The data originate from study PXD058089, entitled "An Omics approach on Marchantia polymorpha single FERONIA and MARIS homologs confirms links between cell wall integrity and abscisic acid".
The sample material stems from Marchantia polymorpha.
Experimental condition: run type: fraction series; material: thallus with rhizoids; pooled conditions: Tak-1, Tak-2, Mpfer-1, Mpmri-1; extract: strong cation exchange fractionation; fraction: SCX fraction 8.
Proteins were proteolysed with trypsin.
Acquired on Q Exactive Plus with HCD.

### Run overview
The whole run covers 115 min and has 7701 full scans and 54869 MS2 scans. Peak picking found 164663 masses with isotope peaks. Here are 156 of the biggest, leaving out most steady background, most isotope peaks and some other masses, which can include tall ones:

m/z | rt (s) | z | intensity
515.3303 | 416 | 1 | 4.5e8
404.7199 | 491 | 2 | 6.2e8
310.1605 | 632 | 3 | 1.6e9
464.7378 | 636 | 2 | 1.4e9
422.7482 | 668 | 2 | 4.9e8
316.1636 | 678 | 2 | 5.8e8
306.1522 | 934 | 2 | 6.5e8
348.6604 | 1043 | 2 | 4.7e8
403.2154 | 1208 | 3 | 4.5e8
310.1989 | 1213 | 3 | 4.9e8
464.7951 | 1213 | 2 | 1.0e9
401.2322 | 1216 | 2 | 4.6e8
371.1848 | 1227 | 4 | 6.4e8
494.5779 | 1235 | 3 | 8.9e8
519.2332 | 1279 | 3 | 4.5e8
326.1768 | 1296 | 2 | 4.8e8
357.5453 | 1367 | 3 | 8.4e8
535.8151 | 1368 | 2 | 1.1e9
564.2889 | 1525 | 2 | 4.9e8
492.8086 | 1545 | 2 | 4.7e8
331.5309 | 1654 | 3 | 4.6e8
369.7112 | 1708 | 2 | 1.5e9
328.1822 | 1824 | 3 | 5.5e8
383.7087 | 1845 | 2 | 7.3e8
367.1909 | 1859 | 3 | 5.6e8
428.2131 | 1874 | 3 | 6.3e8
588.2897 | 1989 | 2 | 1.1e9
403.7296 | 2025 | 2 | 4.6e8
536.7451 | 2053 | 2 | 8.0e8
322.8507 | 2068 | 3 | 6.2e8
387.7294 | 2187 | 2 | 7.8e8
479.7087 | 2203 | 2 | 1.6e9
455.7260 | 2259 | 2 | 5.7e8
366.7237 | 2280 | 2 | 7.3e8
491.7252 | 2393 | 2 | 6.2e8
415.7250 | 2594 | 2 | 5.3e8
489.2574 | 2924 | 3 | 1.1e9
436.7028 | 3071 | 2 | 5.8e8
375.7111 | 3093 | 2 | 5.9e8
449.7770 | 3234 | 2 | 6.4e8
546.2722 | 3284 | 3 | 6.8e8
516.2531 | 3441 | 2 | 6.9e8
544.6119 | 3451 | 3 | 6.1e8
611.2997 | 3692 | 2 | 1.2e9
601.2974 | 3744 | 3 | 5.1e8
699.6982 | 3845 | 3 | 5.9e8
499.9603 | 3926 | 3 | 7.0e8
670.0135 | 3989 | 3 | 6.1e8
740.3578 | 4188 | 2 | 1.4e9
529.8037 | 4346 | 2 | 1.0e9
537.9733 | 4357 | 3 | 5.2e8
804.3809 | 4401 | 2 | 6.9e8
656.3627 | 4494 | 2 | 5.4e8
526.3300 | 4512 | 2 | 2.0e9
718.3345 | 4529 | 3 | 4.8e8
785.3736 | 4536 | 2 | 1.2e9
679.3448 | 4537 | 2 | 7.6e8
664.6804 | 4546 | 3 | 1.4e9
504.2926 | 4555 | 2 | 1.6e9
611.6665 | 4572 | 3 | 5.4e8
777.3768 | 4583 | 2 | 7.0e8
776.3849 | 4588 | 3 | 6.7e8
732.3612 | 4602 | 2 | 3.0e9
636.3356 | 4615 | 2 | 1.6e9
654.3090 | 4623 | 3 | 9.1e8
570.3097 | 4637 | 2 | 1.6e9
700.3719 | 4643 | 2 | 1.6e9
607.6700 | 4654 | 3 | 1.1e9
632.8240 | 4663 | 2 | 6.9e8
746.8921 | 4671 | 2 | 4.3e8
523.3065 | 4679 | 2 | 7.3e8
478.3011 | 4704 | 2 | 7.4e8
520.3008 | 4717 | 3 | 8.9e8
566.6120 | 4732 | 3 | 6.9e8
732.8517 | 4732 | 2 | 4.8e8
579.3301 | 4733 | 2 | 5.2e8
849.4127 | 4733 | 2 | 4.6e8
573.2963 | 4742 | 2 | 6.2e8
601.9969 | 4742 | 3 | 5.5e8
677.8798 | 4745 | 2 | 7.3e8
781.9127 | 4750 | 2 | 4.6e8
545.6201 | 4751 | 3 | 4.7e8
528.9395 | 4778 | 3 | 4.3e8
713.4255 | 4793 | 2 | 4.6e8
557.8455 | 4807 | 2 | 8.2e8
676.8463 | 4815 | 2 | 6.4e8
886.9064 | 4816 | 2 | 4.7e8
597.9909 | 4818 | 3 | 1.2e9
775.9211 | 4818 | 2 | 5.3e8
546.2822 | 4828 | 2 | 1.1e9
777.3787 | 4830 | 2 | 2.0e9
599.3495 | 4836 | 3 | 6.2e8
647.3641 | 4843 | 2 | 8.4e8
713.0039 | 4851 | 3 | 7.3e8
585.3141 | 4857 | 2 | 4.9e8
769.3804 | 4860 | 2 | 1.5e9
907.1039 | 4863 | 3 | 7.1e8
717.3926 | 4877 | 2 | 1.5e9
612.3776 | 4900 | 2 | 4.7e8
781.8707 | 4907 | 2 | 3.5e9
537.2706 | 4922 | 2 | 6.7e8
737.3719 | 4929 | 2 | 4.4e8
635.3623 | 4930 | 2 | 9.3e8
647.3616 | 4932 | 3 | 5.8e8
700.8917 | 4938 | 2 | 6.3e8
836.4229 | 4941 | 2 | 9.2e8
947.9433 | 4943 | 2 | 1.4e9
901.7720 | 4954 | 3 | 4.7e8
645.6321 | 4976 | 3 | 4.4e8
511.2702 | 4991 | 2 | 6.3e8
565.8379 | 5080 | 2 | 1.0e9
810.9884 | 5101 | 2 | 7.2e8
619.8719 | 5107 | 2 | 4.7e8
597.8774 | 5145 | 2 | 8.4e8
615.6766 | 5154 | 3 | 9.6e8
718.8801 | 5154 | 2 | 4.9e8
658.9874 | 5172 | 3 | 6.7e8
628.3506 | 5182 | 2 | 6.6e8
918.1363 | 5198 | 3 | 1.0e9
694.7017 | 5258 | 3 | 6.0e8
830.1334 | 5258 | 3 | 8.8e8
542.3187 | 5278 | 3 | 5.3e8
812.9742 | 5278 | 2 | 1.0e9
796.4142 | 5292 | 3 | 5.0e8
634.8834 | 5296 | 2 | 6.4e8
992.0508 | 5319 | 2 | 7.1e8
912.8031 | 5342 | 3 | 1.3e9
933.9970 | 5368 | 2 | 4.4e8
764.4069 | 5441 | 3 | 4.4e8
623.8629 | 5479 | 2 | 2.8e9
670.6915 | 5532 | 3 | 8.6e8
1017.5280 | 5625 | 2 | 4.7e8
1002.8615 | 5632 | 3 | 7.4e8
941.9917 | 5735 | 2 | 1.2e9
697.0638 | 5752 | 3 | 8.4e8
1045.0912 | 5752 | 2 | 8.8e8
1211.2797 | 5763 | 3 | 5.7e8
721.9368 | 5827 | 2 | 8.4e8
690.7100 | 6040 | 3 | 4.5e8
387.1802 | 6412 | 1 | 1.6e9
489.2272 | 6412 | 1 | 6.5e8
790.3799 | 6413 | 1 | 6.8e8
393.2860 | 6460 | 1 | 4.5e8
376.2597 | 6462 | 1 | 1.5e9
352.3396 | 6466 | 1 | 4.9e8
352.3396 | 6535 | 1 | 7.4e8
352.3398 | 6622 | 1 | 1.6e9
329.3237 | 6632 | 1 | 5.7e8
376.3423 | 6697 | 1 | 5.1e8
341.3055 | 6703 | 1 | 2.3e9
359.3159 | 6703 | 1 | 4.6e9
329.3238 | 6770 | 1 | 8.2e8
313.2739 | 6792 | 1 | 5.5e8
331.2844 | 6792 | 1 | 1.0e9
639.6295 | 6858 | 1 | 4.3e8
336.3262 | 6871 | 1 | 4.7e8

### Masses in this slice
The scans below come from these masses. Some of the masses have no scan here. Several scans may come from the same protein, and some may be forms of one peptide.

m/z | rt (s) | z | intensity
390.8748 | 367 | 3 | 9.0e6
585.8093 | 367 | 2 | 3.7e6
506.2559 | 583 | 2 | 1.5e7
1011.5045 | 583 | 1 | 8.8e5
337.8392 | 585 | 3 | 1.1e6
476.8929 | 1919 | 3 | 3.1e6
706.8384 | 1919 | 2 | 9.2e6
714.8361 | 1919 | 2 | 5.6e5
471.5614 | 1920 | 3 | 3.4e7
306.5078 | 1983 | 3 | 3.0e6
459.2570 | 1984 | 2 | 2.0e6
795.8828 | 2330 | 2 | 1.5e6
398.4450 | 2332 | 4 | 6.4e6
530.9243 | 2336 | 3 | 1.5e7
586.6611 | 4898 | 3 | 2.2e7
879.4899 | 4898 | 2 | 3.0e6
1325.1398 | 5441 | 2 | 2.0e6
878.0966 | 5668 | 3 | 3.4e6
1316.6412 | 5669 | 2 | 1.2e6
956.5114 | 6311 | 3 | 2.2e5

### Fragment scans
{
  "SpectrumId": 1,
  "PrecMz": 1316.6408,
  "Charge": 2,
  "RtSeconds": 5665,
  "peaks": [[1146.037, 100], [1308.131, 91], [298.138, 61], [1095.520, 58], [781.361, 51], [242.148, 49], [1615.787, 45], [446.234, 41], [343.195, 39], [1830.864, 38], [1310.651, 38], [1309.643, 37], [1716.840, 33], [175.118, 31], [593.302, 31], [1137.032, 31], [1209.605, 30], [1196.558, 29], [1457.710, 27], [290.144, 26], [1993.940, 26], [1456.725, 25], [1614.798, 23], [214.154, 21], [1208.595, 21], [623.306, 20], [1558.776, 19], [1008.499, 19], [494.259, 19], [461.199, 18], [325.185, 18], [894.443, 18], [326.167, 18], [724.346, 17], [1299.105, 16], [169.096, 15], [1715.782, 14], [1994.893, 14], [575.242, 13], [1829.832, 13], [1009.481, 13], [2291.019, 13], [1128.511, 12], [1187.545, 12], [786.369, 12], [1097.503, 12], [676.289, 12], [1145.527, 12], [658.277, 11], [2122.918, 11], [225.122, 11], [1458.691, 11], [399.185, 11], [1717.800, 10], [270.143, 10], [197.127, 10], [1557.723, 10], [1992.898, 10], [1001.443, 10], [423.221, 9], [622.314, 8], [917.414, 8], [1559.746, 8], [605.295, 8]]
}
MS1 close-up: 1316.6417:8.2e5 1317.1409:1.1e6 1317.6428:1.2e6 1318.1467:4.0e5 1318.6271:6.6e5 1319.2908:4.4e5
Best match: QLTPAEYNTGTFTLSNLGMFGVDR
Posterior probability: 0.99
Assigned peaks: 175.118 (y1), 290.144 (y2), 446.234 (y4), 593.302 (y5), 724.346 (y6), 781.361 (y7), 894.443 (y8), 1008.499 (y9), 1095.520 (y10), 1208.595 (y11), 1309.643 (y12), 1456.725 (y13), 1614.798 (y15), 1145.527 (y21(2+)), 242.148 (b2), 343.195 (b3), 1137.032 (y21-NH3(2+)), 1187.545 (y22-NH3(2+)), 225.122 (b2-NH3), 325.185 (b3-H2O), 326.167 (b3-NH3), 423.221 (b4-NH3), 494.259 (b5-NH3), 622.314 (b6-H2O), 623.306 (b6-NH3), 786.369 (b7-NH3), 1001.443 (b9-NH3), 214.154 (a2), 1308.131 (parent-NH3(2+)), 169.096 (int. PA), 270.143 (int. TPA), 298.138 (int. PAE), 399.185 (int. TPAE), 461.199 (int. PAEY), 575.242 (int. PAEYN), 676.289 (int. PAEYNT), 1209.605 (y11+i), 1310.651 (y12+i)

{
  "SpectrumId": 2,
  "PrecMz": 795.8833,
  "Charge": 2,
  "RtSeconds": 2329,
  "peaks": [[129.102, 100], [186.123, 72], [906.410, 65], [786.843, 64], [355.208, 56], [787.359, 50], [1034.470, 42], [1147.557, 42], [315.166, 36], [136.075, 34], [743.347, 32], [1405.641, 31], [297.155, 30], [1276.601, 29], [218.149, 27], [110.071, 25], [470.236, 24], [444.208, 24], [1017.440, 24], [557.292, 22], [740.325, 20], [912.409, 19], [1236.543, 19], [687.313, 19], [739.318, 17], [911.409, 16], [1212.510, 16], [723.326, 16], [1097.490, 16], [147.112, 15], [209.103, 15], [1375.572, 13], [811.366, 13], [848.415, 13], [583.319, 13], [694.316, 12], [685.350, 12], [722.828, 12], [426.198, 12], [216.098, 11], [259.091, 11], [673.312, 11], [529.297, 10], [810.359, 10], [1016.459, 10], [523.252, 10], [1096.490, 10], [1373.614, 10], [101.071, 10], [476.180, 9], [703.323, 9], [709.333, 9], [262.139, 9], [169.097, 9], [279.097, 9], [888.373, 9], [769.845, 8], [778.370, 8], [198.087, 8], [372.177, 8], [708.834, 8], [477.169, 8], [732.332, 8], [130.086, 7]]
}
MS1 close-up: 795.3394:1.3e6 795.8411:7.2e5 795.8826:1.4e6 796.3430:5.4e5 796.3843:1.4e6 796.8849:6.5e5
Best match: GKEELQYC(cam)LDHAK
Posterior probability: 0.99
Assigned peaks: 147.112 (y1), 218.149 (y2), 355.208 (y3), 470.236 (y4), 583.319 (y5), 743.347 (y6), 372.177 (y6(2+)), 906.410 (y7), 1034.470 (y8), 1147.557 (y9), 1276.601 (y10), 1405.641 (y11), 703.323 (y11(2+)), 186.123 (b2), 315.166 (b3), 444.208 (b4), 557.292 (b5), 685.350 (b6), 848.415 (b7), 1236.543 (b10), 1373.614 (b11), 687.313 (b11(2+)), 722.828 (b12(2+)), 129.102 (y1-H2O), 130.086 (y1-NH3), 1016.459 (y8-H2O), 1017.440 (y8-NH3), 694.316 (y11-H2O(2+)), 169.097 (b2-NH3), 297.155 (b3-H2O), 426.198 (b4-H2O), 529.297 (a5), 209.103 (int. HA), 259.091 (int. EE), 101.071 (immonium Q), 110.071 (immonium H), 136.075 (immonium Y), 723.326 (b12(2+)+i)
Apparently also in the isolation window: QSYDGQTASEGGFDK, charge 2, m/z 795.34; its peaks: 216.098 (b2), 262.139 (y2), 523.252 (y5), 810.359 (y8), 911.409 (y9), 1096.490 (y11)

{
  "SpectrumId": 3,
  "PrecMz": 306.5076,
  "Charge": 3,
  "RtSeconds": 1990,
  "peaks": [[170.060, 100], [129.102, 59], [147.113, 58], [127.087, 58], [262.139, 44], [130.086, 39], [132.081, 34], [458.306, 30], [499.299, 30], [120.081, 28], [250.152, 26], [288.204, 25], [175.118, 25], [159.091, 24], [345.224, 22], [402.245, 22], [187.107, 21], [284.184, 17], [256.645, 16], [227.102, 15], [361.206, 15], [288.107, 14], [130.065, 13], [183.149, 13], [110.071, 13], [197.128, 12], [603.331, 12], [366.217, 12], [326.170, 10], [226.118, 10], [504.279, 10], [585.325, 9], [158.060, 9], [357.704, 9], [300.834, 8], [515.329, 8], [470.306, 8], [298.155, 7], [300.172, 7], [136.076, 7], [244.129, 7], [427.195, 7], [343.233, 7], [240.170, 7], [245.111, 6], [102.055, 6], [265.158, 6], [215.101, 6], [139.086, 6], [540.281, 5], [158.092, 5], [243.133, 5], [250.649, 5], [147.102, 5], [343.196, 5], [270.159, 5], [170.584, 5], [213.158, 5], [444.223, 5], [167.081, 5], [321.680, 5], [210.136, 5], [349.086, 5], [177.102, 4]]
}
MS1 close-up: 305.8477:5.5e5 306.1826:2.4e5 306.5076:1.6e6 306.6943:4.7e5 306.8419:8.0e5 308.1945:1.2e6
Best match: WKELVDK
Posterior probability: 0.99
Assigned peaks: 147.113 (y1), 262.139 (y2), 361.206 (y3), 603.331 (y5), 366.217 (y6(2+)), 158.092 (b2(2+)), 444.223 (b3), 129.102 (y1-H2O), 130.086 (y1-NH3), 244.129 (y2-H2O), 245.111 (y2-NH3), 343.196 (y3-H2O), 585.325 (y5-H2O), 357.704 (y6-NH3(2+)), 298.155 (b2-NH3), 427.195 (b3-NH3), 540.281 (b4-NH3), 300.834 (parent-NH3(3+)), 102.055 (immonium E), 159.091 (immonium W)

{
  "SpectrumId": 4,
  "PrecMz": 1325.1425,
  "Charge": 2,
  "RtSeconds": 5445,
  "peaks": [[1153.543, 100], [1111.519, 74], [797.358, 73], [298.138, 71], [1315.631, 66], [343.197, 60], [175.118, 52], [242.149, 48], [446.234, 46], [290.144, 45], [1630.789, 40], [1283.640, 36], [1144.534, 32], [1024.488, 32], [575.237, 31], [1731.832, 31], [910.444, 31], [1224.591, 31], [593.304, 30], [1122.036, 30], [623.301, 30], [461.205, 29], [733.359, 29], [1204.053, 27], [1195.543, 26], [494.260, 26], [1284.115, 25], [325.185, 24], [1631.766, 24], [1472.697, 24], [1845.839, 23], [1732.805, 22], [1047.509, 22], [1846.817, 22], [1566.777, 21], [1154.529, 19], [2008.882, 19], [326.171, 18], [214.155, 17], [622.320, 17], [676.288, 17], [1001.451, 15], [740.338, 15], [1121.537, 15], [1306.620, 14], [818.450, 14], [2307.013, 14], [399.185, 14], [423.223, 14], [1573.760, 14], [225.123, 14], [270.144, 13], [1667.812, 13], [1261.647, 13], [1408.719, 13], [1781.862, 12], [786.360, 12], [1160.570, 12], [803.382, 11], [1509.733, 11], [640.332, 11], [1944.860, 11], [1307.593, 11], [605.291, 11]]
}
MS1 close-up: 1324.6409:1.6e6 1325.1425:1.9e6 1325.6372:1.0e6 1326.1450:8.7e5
Best match: QLTPAEYNTGTFTLSNLGM(ox)FGVDR picked at isotope +1
Posterior probability: 0.99
Assigned peaks: 175.118 (y1), 290.144 (y2), 446.234 (y4), 593.304 (y5), 740.338 (y6), 797.358 (y7), 910.444 (y8), 1024.488 (y9), 1111.519 (y10), 1224.591 (y11), 1472.697 (y13), 1573.760 (y14), 1630.789 (y15), 1731.832 (y16), 1153.543 (y21(2+)), 1204.053 (y22(2+)), 242.149 (b2), 343.197 (b3), 640.332 (b6), 803.382 (b7), 733.359 (y7-CH4SO), 1261.647 (y12-CH4SO), 1408.719 (y13-CH4SO), 1566.777 (y15-CH4SO), 1121.537 (y21-CH4SO(2+)), 1144.534 (y21-H2O(2+)), 1195.543 (y22-NH3(2+)), 225.123 (b2-NH3), 325.185 (b3-H2O), 326.171 (b3-NH3), 423.223 (b4-NH3), 494.260 (b5-NH3), 622.320 (b6-H2O), 623.301 (b6-NH3), 786.360 (b7-NH3), 1001.451 (b9-NH3), 214.155 (a2), 1315.631 (parent-H2O(2+)), 270.144 (int. TPA), 298.138 (int. PAE), 399.185 (int. TPAE), 461.205 (int. PAEY), 676.288 (int. PAEYNT), 1122.036 (y21-CH4SO(2+)+i)

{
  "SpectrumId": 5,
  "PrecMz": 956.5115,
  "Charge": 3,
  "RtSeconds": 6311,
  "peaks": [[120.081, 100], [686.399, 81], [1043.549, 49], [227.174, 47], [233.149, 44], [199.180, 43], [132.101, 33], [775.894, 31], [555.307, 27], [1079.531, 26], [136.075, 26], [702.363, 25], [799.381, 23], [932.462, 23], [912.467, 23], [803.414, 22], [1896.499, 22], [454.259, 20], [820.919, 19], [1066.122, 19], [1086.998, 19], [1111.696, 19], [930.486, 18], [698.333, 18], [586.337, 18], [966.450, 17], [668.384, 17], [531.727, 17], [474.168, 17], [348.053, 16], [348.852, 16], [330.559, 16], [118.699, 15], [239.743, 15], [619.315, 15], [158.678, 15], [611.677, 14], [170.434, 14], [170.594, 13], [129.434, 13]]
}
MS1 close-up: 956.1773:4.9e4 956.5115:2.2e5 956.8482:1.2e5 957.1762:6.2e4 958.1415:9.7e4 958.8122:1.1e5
Best match: IIYGGDLAEFLQTFAAIIEDPKDLTL picked at isotope +1
Posterior probability: 0.90
Assigned peaks: 132.101 (y1), 233.149 (y2), 686.399 (y6), 930.486 (y8), 1043.549 (y9), 227.174 (b2), 619.315 (b6), 803.414 (b8), 932.462 (b9), 1079.531 (b10), 668.384 (y6-H2O), 912.467 (y8-H2O), 199.180 (a2), 454.259 (int. PKDL), 555.307 (int. PKDLT), 120.081 (immonium F), 136.075 (immonium Y)

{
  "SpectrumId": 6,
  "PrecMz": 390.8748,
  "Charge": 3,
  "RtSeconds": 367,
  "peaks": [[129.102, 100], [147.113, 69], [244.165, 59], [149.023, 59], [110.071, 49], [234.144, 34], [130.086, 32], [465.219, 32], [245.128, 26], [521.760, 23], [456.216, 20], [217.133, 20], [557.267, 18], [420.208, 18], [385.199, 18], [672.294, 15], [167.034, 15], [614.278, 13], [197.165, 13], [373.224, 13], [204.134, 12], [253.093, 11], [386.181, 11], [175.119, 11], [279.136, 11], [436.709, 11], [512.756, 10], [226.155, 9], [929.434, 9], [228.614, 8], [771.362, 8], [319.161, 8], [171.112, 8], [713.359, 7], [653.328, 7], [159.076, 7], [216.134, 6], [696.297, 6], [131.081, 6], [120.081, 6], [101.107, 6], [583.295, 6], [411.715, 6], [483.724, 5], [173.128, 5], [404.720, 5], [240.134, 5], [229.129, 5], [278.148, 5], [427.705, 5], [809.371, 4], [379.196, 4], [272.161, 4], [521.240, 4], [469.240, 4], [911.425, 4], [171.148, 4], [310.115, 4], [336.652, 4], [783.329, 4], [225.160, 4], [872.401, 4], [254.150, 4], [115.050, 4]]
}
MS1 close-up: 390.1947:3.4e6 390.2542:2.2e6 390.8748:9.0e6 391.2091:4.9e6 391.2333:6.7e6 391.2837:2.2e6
Best match: KLGTVDHGESK
Posterior probability: 0.99
Assigned peaks: 147.113 (y1), 234.144 (y2), 420.208 (y4), 557.267 (y5), 279.136 (y5(2+)), 672.294 (y6), 336.652 (y6(2+)), 771.362 (y7), 386.181 (y7(2+)), 872.401 (y8), 436.709 (y8(2+)), 929.434 (y9), 465.219 (y9(2+)), 521.760 (y10(2+)), 404.720 (b8(2+)), 469.240 (b9(2+)), 512.756 (b10(2+)), 129.102 (y1-H2O), 130.086 (y1-NH3), 216.134 (y2-H2O), 427.705 (y8-H2O(2+)), 911.425 (y9-H2O), 456.216 (y9-H2O(2+)), 225.160 (b2-NH3), 101.107 (a1), 385.199 (parent-NH3(3+)), 131.081 (int. GT-CO), 159.076 (int. GT), 171.112 (int. LG), 253.093 (int. DH), 254.150 (int. LGT-H2O), 272.161 (int. LGT), 310.115 (int. DHG), 110.071 (immonium H)

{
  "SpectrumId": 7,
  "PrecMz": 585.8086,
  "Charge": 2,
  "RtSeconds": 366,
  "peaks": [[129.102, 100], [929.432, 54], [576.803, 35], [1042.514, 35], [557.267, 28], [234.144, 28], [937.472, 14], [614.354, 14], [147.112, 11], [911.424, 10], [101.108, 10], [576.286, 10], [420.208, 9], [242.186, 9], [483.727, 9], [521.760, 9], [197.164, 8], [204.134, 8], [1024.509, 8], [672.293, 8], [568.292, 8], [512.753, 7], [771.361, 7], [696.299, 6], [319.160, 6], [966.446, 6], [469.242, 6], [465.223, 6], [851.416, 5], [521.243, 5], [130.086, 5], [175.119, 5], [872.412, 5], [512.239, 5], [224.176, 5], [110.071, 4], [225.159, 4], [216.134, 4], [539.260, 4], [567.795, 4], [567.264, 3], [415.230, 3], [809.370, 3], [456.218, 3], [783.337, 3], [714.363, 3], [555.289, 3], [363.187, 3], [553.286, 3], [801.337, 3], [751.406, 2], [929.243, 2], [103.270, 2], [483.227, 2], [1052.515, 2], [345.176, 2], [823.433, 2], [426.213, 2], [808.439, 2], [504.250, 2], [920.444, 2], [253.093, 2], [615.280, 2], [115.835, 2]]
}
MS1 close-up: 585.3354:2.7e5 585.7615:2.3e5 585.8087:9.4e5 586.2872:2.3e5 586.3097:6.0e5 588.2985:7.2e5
Same neutral mass as scan 6, at another charge and at about the same time. The peaks in common include that scan's y4, y5, y6, y7, y8, y9, y9(2+) and y10(2+).
Best match: KLGTVDHGESK
Posterior probability: 0.99
Assigned peaks: 147.112 (y1), 234.144 (y2), 363.187 (y3), 420.208 (y4), 557.267 (y5), 672.293 (y6), 771.361 (y7), 872.412 (y8), 929.432 (y9), 465.223 (y9(2+)), 1042.514 (y10), 521.760 (y10(2+)), 242.186 (b2), 614.354 (b6), 751.406 (b7), 937.472 (b9), 469.242 (b9(2+)), 1024.509 (b10), 512.753 (b10(2+)), 129.102 (y1-H2O), 130.086 (y1-NH3), 216.134 (y2-H2O), 345.176 (y3-H2O), 539.260 (y5-H2O), 911.424 (y9-H2O), 456.218 (y9-H2O(2+)), 224.176 (b2-H2O), 225.159 (b2-NH3), 920.444 (b9-NH3), 101.108 (a1), 576.803 (parent-H2O(2+)), 253.093 (int. DH), 110.071 (immonium H)

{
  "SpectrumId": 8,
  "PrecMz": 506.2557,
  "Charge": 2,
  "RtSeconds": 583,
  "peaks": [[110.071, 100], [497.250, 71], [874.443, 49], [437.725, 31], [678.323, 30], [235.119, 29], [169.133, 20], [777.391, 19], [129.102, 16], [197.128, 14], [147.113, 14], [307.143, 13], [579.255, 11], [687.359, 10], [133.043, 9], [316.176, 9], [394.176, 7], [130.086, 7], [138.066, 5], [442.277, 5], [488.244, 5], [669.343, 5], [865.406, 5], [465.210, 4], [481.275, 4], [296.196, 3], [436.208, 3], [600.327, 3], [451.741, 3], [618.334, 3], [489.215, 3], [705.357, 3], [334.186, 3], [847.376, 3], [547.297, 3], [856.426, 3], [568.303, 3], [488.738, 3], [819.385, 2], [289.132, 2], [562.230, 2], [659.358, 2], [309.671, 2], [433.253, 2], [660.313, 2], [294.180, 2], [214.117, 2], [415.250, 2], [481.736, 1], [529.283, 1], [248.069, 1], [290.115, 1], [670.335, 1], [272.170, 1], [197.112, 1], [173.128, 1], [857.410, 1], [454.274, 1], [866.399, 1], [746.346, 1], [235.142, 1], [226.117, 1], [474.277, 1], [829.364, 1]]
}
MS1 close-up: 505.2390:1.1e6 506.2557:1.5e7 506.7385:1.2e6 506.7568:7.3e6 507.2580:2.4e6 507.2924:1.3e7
Best match: HPVVNASC(cam)K
Posterior probability: 0.99
Assigned peaks: 147.113 (y1), 307.143 (y2), 394.176 (y3), 465.210 (y4), 579.255 (y5), 678.323 (y6), 777.391 (y7), 874.443 (y8), 437.725 (y8(2+)), 235.119 (b2), 334.186 (b3), 433.253 (b4), 547.297 (b5), 618.334 (b6), 309.671 (b6(2+)), 129.102 (y1-H2O), 130.086 (y1-NH3), 289.132 (y2-H2O), 290.115 (y2-NH3), 562.230 (y5-NH3), 660.313 (y6-H2O), 856.426 (y8-H2O), 857.410 (y8-NH3), 316.176 (b3-H2O), 529.283 (b5-H2O), 600.327 (b6-H2O), 687.359 (b7-H2O), 497.250 (parent-H2O(2+)), 169.133 (int. PV-CO), 197.128 (int. PV), 214.117 (int. VN), 248.069 (int. SC(cam)), 296.196 (int. PVV), 481.275 (int. PVVNA), 110.071 (immonium H), 133.043 (immonium C(cam))

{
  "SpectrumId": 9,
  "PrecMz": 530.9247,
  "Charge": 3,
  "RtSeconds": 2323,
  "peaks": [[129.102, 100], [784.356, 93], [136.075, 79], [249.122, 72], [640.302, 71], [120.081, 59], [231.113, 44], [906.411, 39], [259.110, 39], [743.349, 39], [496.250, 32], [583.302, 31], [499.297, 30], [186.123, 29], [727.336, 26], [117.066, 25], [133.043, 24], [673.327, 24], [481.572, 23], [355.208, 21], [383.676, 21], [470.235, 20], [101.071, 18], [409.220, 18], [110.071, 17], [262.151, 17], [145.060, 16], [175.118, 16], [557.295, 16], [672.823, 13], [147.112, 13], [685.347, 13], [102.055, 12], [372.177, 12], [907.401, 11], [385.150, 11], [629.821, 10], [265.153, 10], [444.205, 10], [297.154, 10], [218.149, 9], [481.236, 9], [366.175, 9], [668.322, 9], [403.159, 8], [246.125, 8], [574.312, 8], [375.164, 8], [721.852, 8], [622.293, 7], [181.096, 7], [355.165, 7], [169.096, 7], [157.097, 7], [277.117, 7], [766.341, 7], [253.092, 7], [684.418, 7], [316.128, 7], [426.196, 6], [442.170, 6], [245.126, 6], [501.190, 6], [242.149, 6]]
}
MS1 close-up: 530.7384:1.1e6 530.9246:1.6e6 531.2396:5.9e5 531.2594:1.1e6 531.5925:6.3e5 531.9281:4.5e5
The same neutral mass as scan 2, in a different charge state and at about the same time. Recurring here: scan 2's b6, y1, y2, y3, y4, y6, y6(2+) and y7.
Best match: GKEELQYC(cam)LDHAK
Posterior probability: 0.99
Assigned peaks: 147.112 (y1), 218.149 (y2), 355.208 (y3), 470.235 (y4), 743.349 (y6), 372.177 (y6(2+)), 906.411 (y7), 186.123 (b2), 444.205 (b4), 557.295 (b5), 685.347 (b6), 129.102 (y1-H2O), 169.096 (b2-NH3), 297.154 (b3-H2O), 426.196 (b4-H2O), 668.322 (b6-NH3), 366.175 (int. LDH), 101.071 (immonium Q), 102.055 (immonium E), 110.071 (immonium H), 133.043 (immonium C(cam)), 136.075 (immonium Y)

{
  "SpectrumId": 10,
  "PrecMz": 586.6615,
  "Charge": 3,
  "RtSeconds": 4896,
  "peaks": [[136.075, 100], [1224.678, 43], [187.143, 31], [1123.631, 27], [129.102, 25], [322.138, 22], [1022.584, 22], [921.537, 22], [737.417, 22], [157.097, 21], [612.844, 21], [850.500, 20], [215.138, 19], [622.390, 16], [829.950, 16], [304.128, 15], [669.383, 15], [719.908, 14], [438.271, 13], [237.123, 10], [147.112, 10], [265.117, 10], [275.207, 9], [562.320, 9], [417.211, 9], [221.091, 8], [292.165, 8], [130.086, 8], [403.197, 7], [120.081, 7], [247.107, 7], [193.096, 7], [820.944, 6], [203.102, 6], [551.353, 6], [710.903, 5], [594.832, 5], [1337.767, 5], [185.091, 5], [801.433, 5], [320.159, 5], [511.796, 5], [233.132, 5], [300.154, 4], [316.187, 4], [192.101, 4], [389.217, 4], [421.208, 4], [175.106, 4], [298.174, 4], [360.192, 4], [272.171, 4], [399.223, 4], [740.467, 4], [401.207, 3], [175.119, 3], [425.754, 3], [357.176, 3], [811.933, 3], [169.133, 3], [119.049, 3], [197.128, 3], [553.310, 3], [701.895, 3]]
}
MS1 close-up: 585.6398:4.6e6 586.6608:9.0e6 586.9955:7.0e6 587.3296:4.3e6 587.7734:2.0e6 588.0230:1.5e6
Best match: VGYTITTTALDALYKK
Posterior probability: 0.99
Assigned peaks: 147.112 (y1), 275.207 (y2), 438.271 (y3), 551.353 (y4), 622.390 (y5), 737.417 (y6), 850.500 (y7), 425.754 (y7(2+)), 921.537 (y8), 1022.584 (y9), 511.796 (y9(2+)), 1123.631 (y10), 562.320 (y10(2+)), 1224.678 (y11), 612.844 (y11(2+)), 1337.767 (y12), 669.383 (y12(2+)), 719.908 (y13(2+)), 801.433 (y14(2+)), 829.950 (y15(2+)), 157.097 (b2), 320.159 (b3), 421.208 (b4), 130.086 (y1-NH3), 553.310 (y10-H2O(2+)), 710.903 (y13-H2O(2+)), 820.944 (y15-H2O(2+)), 403.197 (b4-H2O), 129.102 (a2), 292.165 (a3), 175.106 (int. TT-CO), 185.091 (int. TT-H2O), 187.143 (int. TI-CO), 193.096 (int. GY-CO), 197.128 (int. TI-H2O), 203.102 (int. TT), 215.138 (int. TI), 221.091 (int. GY), 237.123 (int. YT-CO), 247.107 (int. YT-H2O), 265.117 (int. YT), 298.174 (int. TIT-H2O), 300.154 (int. ALD), 304.128 (int. GYT-H2O), 316.187 (int. TIT), 322.138 (int. GYT), 136.075 (immonium Y)

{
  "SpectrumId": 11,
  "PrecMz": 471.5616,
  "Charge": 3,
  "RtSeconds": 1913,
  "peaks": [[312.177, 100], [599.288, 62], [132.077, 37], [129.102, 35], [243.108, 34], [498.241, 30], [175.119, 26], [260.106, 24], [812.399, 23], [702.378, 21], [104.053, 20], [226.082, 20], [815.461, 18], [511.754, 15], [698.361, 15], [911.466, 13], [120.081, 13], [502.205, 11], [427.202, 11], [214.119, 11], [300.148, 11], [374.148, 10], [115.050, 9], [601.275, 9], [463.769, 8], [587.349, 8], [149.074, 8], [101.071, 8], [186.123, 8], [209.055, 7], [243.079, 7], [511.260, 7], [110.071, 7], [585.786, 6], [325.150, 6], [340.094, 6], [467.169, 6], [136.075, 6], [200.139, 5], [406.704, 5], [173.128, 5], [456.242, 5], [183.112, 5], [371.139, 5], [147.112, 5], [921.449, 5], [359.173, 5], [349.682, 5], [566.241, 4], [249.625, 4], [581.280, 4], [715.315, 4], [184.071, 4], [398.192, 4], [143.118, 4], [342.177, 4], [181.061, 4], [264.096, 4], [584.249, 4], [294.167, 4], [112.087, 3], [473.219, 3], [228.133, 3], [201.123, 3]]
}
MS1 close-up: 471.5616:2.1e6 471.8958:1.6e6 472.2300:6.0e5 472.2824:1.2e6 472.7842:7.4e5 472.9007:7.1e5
Best match: NQMQVNVTADHR
Posterior probability: 0.99
Assigned peaks: 175.119 (y1), 312.177 (y2), 427.202 (y3), 498.241 (y4), 249.625 (y4(2+)), 599.288 (y5), 300.148 (y5(2+)), 698.361 (y6), 349.682 (y6(2+)), 812.399 (y7), 406.704 (y7(2+)), 911.466 (y8), 456.242 (y8(2+)), 585.786 (y10(2+)), 243.108 (b2), 374.148 (b3), 502.205 (b4), 601.275 (b5), 715.315 (b6), 294.167 (y2-H2O), 581.280 (y5-H2O), 398.192 (y7-NH3(2+)), 511.260 (y9-H2O(2+)), 511.754 (y9-NH3(2+)), 226.082 (b2-NH3), 584.249 (b5-NH3), 173.128 (int. VT-CO), 183.112 (int. VT-H2O), 186.123 (int. VN-CO), 200.139 (int. QV-CO), 201.123 (int. VT), 214.119 (int. VN), 228.133 (int. QV), 260.106 (int. QM), 342.177 (int. QVN), 359.173 (int. MQV), 473.219 (int. MQVN), 101.071 (immonium Q), 104.053 (immonium M), 110.071 (immonium H), 112.087 (immonium R-NH3)

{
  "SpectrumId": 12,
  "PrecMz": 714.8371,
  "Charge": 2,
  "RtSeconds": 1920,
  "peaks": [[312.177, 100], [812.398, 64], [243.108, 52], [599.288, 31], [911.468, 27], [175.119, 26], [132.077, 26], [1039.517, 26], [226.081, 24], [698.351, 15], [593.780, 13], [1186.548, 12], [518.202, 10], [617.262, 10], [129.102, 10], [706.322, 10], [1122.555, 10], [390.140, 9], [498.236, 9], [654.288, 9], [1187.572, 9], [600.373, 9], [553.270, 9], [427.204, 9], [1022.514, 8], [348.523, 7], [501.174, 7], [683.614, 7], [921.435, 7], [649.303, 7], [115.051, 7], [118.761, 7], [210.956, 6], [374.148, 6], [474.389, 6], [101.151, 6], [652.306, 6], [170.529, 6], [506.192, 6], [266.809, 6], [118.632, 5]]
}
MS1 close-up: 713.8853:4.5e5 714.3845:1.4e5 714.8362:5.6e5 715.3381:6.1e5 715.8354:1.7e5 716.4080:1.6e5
Compared with scan 11, this peptide measures about 16.00 Da heavier. The peaks in common include scan 11's y1, y2, y3, y4, y5, y6, y7 and y8. Moved by the same mass, divided by the ion's charge: scan 11's b3 to 390.140, b4 to 518.202, b5 to 617.262, y10(2+) to 593.780.
Best match: NQM(ox)QVNVTADHR
Posterior probability: 0.99
Assigned peaks: 175.119 (y1), 312.177 (y2), 427.204 (y3), 498.236 (y4), 599.288 (y5), 698.351 (y6), 812.398 (y7), 911.468 (y8), 1039.517 (y9), 1186.548 (y10), 593.780 (y10(2+)), 243.108 (b2), 390.140 (b3), 518.202 (b4), 617.262 (b5), 1122.555 (y10-CH4SO), 649.303 (y11-NH3(2+)), 226.081 (b2-NH3), 501.174 (b4-NH3), 553.270 (b5-CH4SO), 706.322 (parent-NH3(2+))

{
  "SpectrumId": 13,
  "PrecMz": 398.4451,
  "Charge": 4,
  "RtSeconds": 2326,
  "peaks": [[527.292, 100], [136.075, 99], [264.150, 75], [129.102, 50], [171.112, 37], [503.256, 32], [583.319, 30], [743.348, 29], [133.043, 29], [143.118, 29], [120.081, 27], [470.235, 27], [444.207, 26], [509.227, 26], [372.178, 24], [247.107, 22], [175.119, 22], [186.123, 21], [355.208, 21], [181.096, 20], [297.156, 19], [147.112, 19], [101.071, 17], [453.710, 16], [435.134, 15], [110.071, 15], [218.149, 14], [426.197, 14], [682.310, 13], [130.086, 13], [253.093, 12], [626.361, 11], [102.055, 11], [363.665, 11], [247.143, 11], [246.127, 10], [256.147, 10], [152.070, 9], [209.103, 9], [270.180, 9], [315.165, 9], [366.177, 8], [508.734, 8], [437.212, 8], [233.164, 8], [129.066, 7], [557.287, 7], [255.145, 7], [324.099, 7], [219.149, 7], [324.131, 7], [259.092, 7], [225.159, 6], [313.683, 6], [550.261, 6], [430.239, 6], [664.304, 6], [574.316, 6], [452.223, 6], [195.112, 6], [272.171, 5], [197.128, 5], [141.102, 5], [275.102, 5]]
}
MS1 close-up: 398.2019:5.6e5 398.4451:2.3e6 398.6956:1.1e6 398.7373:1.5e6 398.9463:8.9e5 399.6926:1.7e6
The same neutral mass as scan 2, in a different charge state and at about the same time. Shared peaks include scan 2's b5, y1, y2, y3, y4, y5, y6 and y6(2+).
Best match: GKEELQYC(cam)LDHAK
Posterior probability: 0.99
Assigned peaks: 147.112 (y1), 218.149 (y2), 355.208 (y3), 470.235 (y4), 583.319 (y5), 195.112 (y5(3+)), 743.348 (y6), 372.178 (y6(2+)), 453.710 (y7(2+)), 186.123 (b2), 315.165 (b3), 444.207 (b4), 557.287 (b5), 129.102 (y1-H2O), 130.086 (y1-NH3), 452.223 (y4-H2O), 363.665 (y6-NH3(2+)), 508.734 (y8-H2O(2+)), 509.227 (y8-NH3(2+)), 297.156 (b3-H2O), 324.131 (int. DHA), 366.177 (int. LDH), 437.212 (int. LDHA), 101.071 (immonium Q), 102.055 (immonium E), 110.071 (immonium H), 133.043 (immonium C(cam)), 136.075 (immonium Y)

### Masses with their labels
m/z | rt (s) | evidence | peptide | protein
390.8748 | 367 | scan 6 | KLGTVDHGESK | NADH dehydrogenase [ubiquinone] 1 alpha subcomplex subunit 6 (A0A176VZI0)
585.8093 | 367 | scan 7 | KLGTVDHGESK | NADH dehydrogenase [ubiquinone] 1 alpha subcomplex subunit 6 (A0A176VZI0)
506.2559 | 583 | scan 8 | HPVVNASC(cam)K | Dihydrolipoamide acetyltransferase component of pyruvate dehydrogenase complex (A0A176WGC8)
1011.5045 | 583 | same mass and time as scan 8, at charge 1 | HPVVNASC(cam)K | Dihydrolipoamide acetyltransferase component of pyruvate dehydrogenase complex (A0A176WGC8)
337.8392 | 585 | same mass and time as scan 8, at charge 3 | HPVVNASC(cam)K | Dihydrolipoamide acetyltransferase component of pyruvate dehydrogenase complex (A0A176WGC8)
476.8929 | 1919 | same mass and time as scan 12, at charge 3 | NQM(ox)QVNVTADHR | Dihydrolipoamide acetyltransferase component of pyruvate dehydrogenase complex (A0A176WGC8)
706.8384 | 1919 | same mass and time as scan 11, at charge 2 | NQMQVNVTADHR | Dihydrolipoamide acetyltransferase component of pyruvate dehydrogenase complex (A0A176WGC8)
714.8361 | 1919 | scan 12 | NQM(ox)QVNVTADHR | Dihydrolipoamide acetyltransferase component of pyruvate dehydrogenase complex (A0A176WGC8)
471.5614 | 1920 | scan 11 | NQMQVNVTADHR | Dihydrolipoamide acetyltransferase component of pyruvate dehydrogenase complex (A0A176WGC8)
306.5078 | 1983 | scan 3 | WKELVDK | Dihydrolipoamide acetyltransferase component of pyruvate dehydrogenase complex (A0A176WGC8)
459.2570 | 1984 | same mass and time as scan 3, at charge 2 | WKELVDK | Dihydrolipoamide acetyltransferase component of pyruvate dehydrogenase complex (A0A176WGC8)
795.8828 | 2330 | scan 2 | GKEELQYC(cam)LDHAK | NADH dehydrogenase [ubiquinone] 1 alpha subcomplex subunit 6 (A0A176VZI0)
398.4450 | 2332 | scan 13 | GKEELQYC(cam)LDHAK | NADH dehydrogenase [ubiquinone] 1 alpha subcomplex subunit 6 (A0A176VZI0)
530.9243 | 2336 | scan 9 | GKEELQYC(cam)LDHAK | NADH dehydrogenase [ubiquinone] 1 alpha subcomplex subunit 6 (A0A176VZI0)
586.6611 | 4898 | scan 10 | VGYTITTTALDALYKK | Dihydrolipoamide acetyltransferase component of pyruvate dehydrogenase complex (A0A176WGC8)
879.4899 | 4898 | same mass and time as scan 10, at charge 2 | VGYTITTTALDALYKK | Dihydrolipoamide acetyltransferase component of pyruvate dehydrogenase complex (A0A176WGC8)
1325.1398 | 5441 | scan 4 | QLTPAEYNTGTFTLSNLGM(ox)FGVDR picked at isotope +1 | Dihydrolipoamide acetyltransferase component of pyruvate dehydrogenase complex (A0A176WGC8)
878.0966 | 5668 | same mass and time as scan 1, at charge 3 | QLTPAEYNTGTFTLSNLGMFGVDR | Dihydrolipoamide acetyltransferase component of pyruvate dehydrogenase complex (A0A176WGC8)
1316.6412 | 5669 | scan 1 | QLTPAEYNTGTFTLSNLGMFGVDR | Dihydrolipoamide acetyltransferase component of pyruvate dehydrogenase complex (A0A176WGC8)
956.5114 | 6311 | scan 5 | IIYGGDLAEFLQTFAAIIEDPKDLTL picked at isotope +1 | Dihydrolipoamide acetyltransferase component of pyruvate dehydrogenase complex (A0A176WGC8)

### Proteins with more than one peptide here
- Scans 1, 3, 4, 5, 8, 10, 11 and 12: 6 peptides of Dihydrolipoamide acetyltransferase component of pyruvate dehydrogenase complex (AXG93_2190s1000, A0A176WGC8). These scans cover residues 320-335, 358-366, 409-415, 420-443 and 477-514 of its 514 residues.
- Scans 2, 6, 7, 9 and 13: 2 peptides of NADH dehydrogenase [ubiquinone] 1 alpha subcomplex subunit 6 (AXG93_812s1100, A0A176VZI0). These scans cover residues 83-95 and 116-126 of its 137 residues.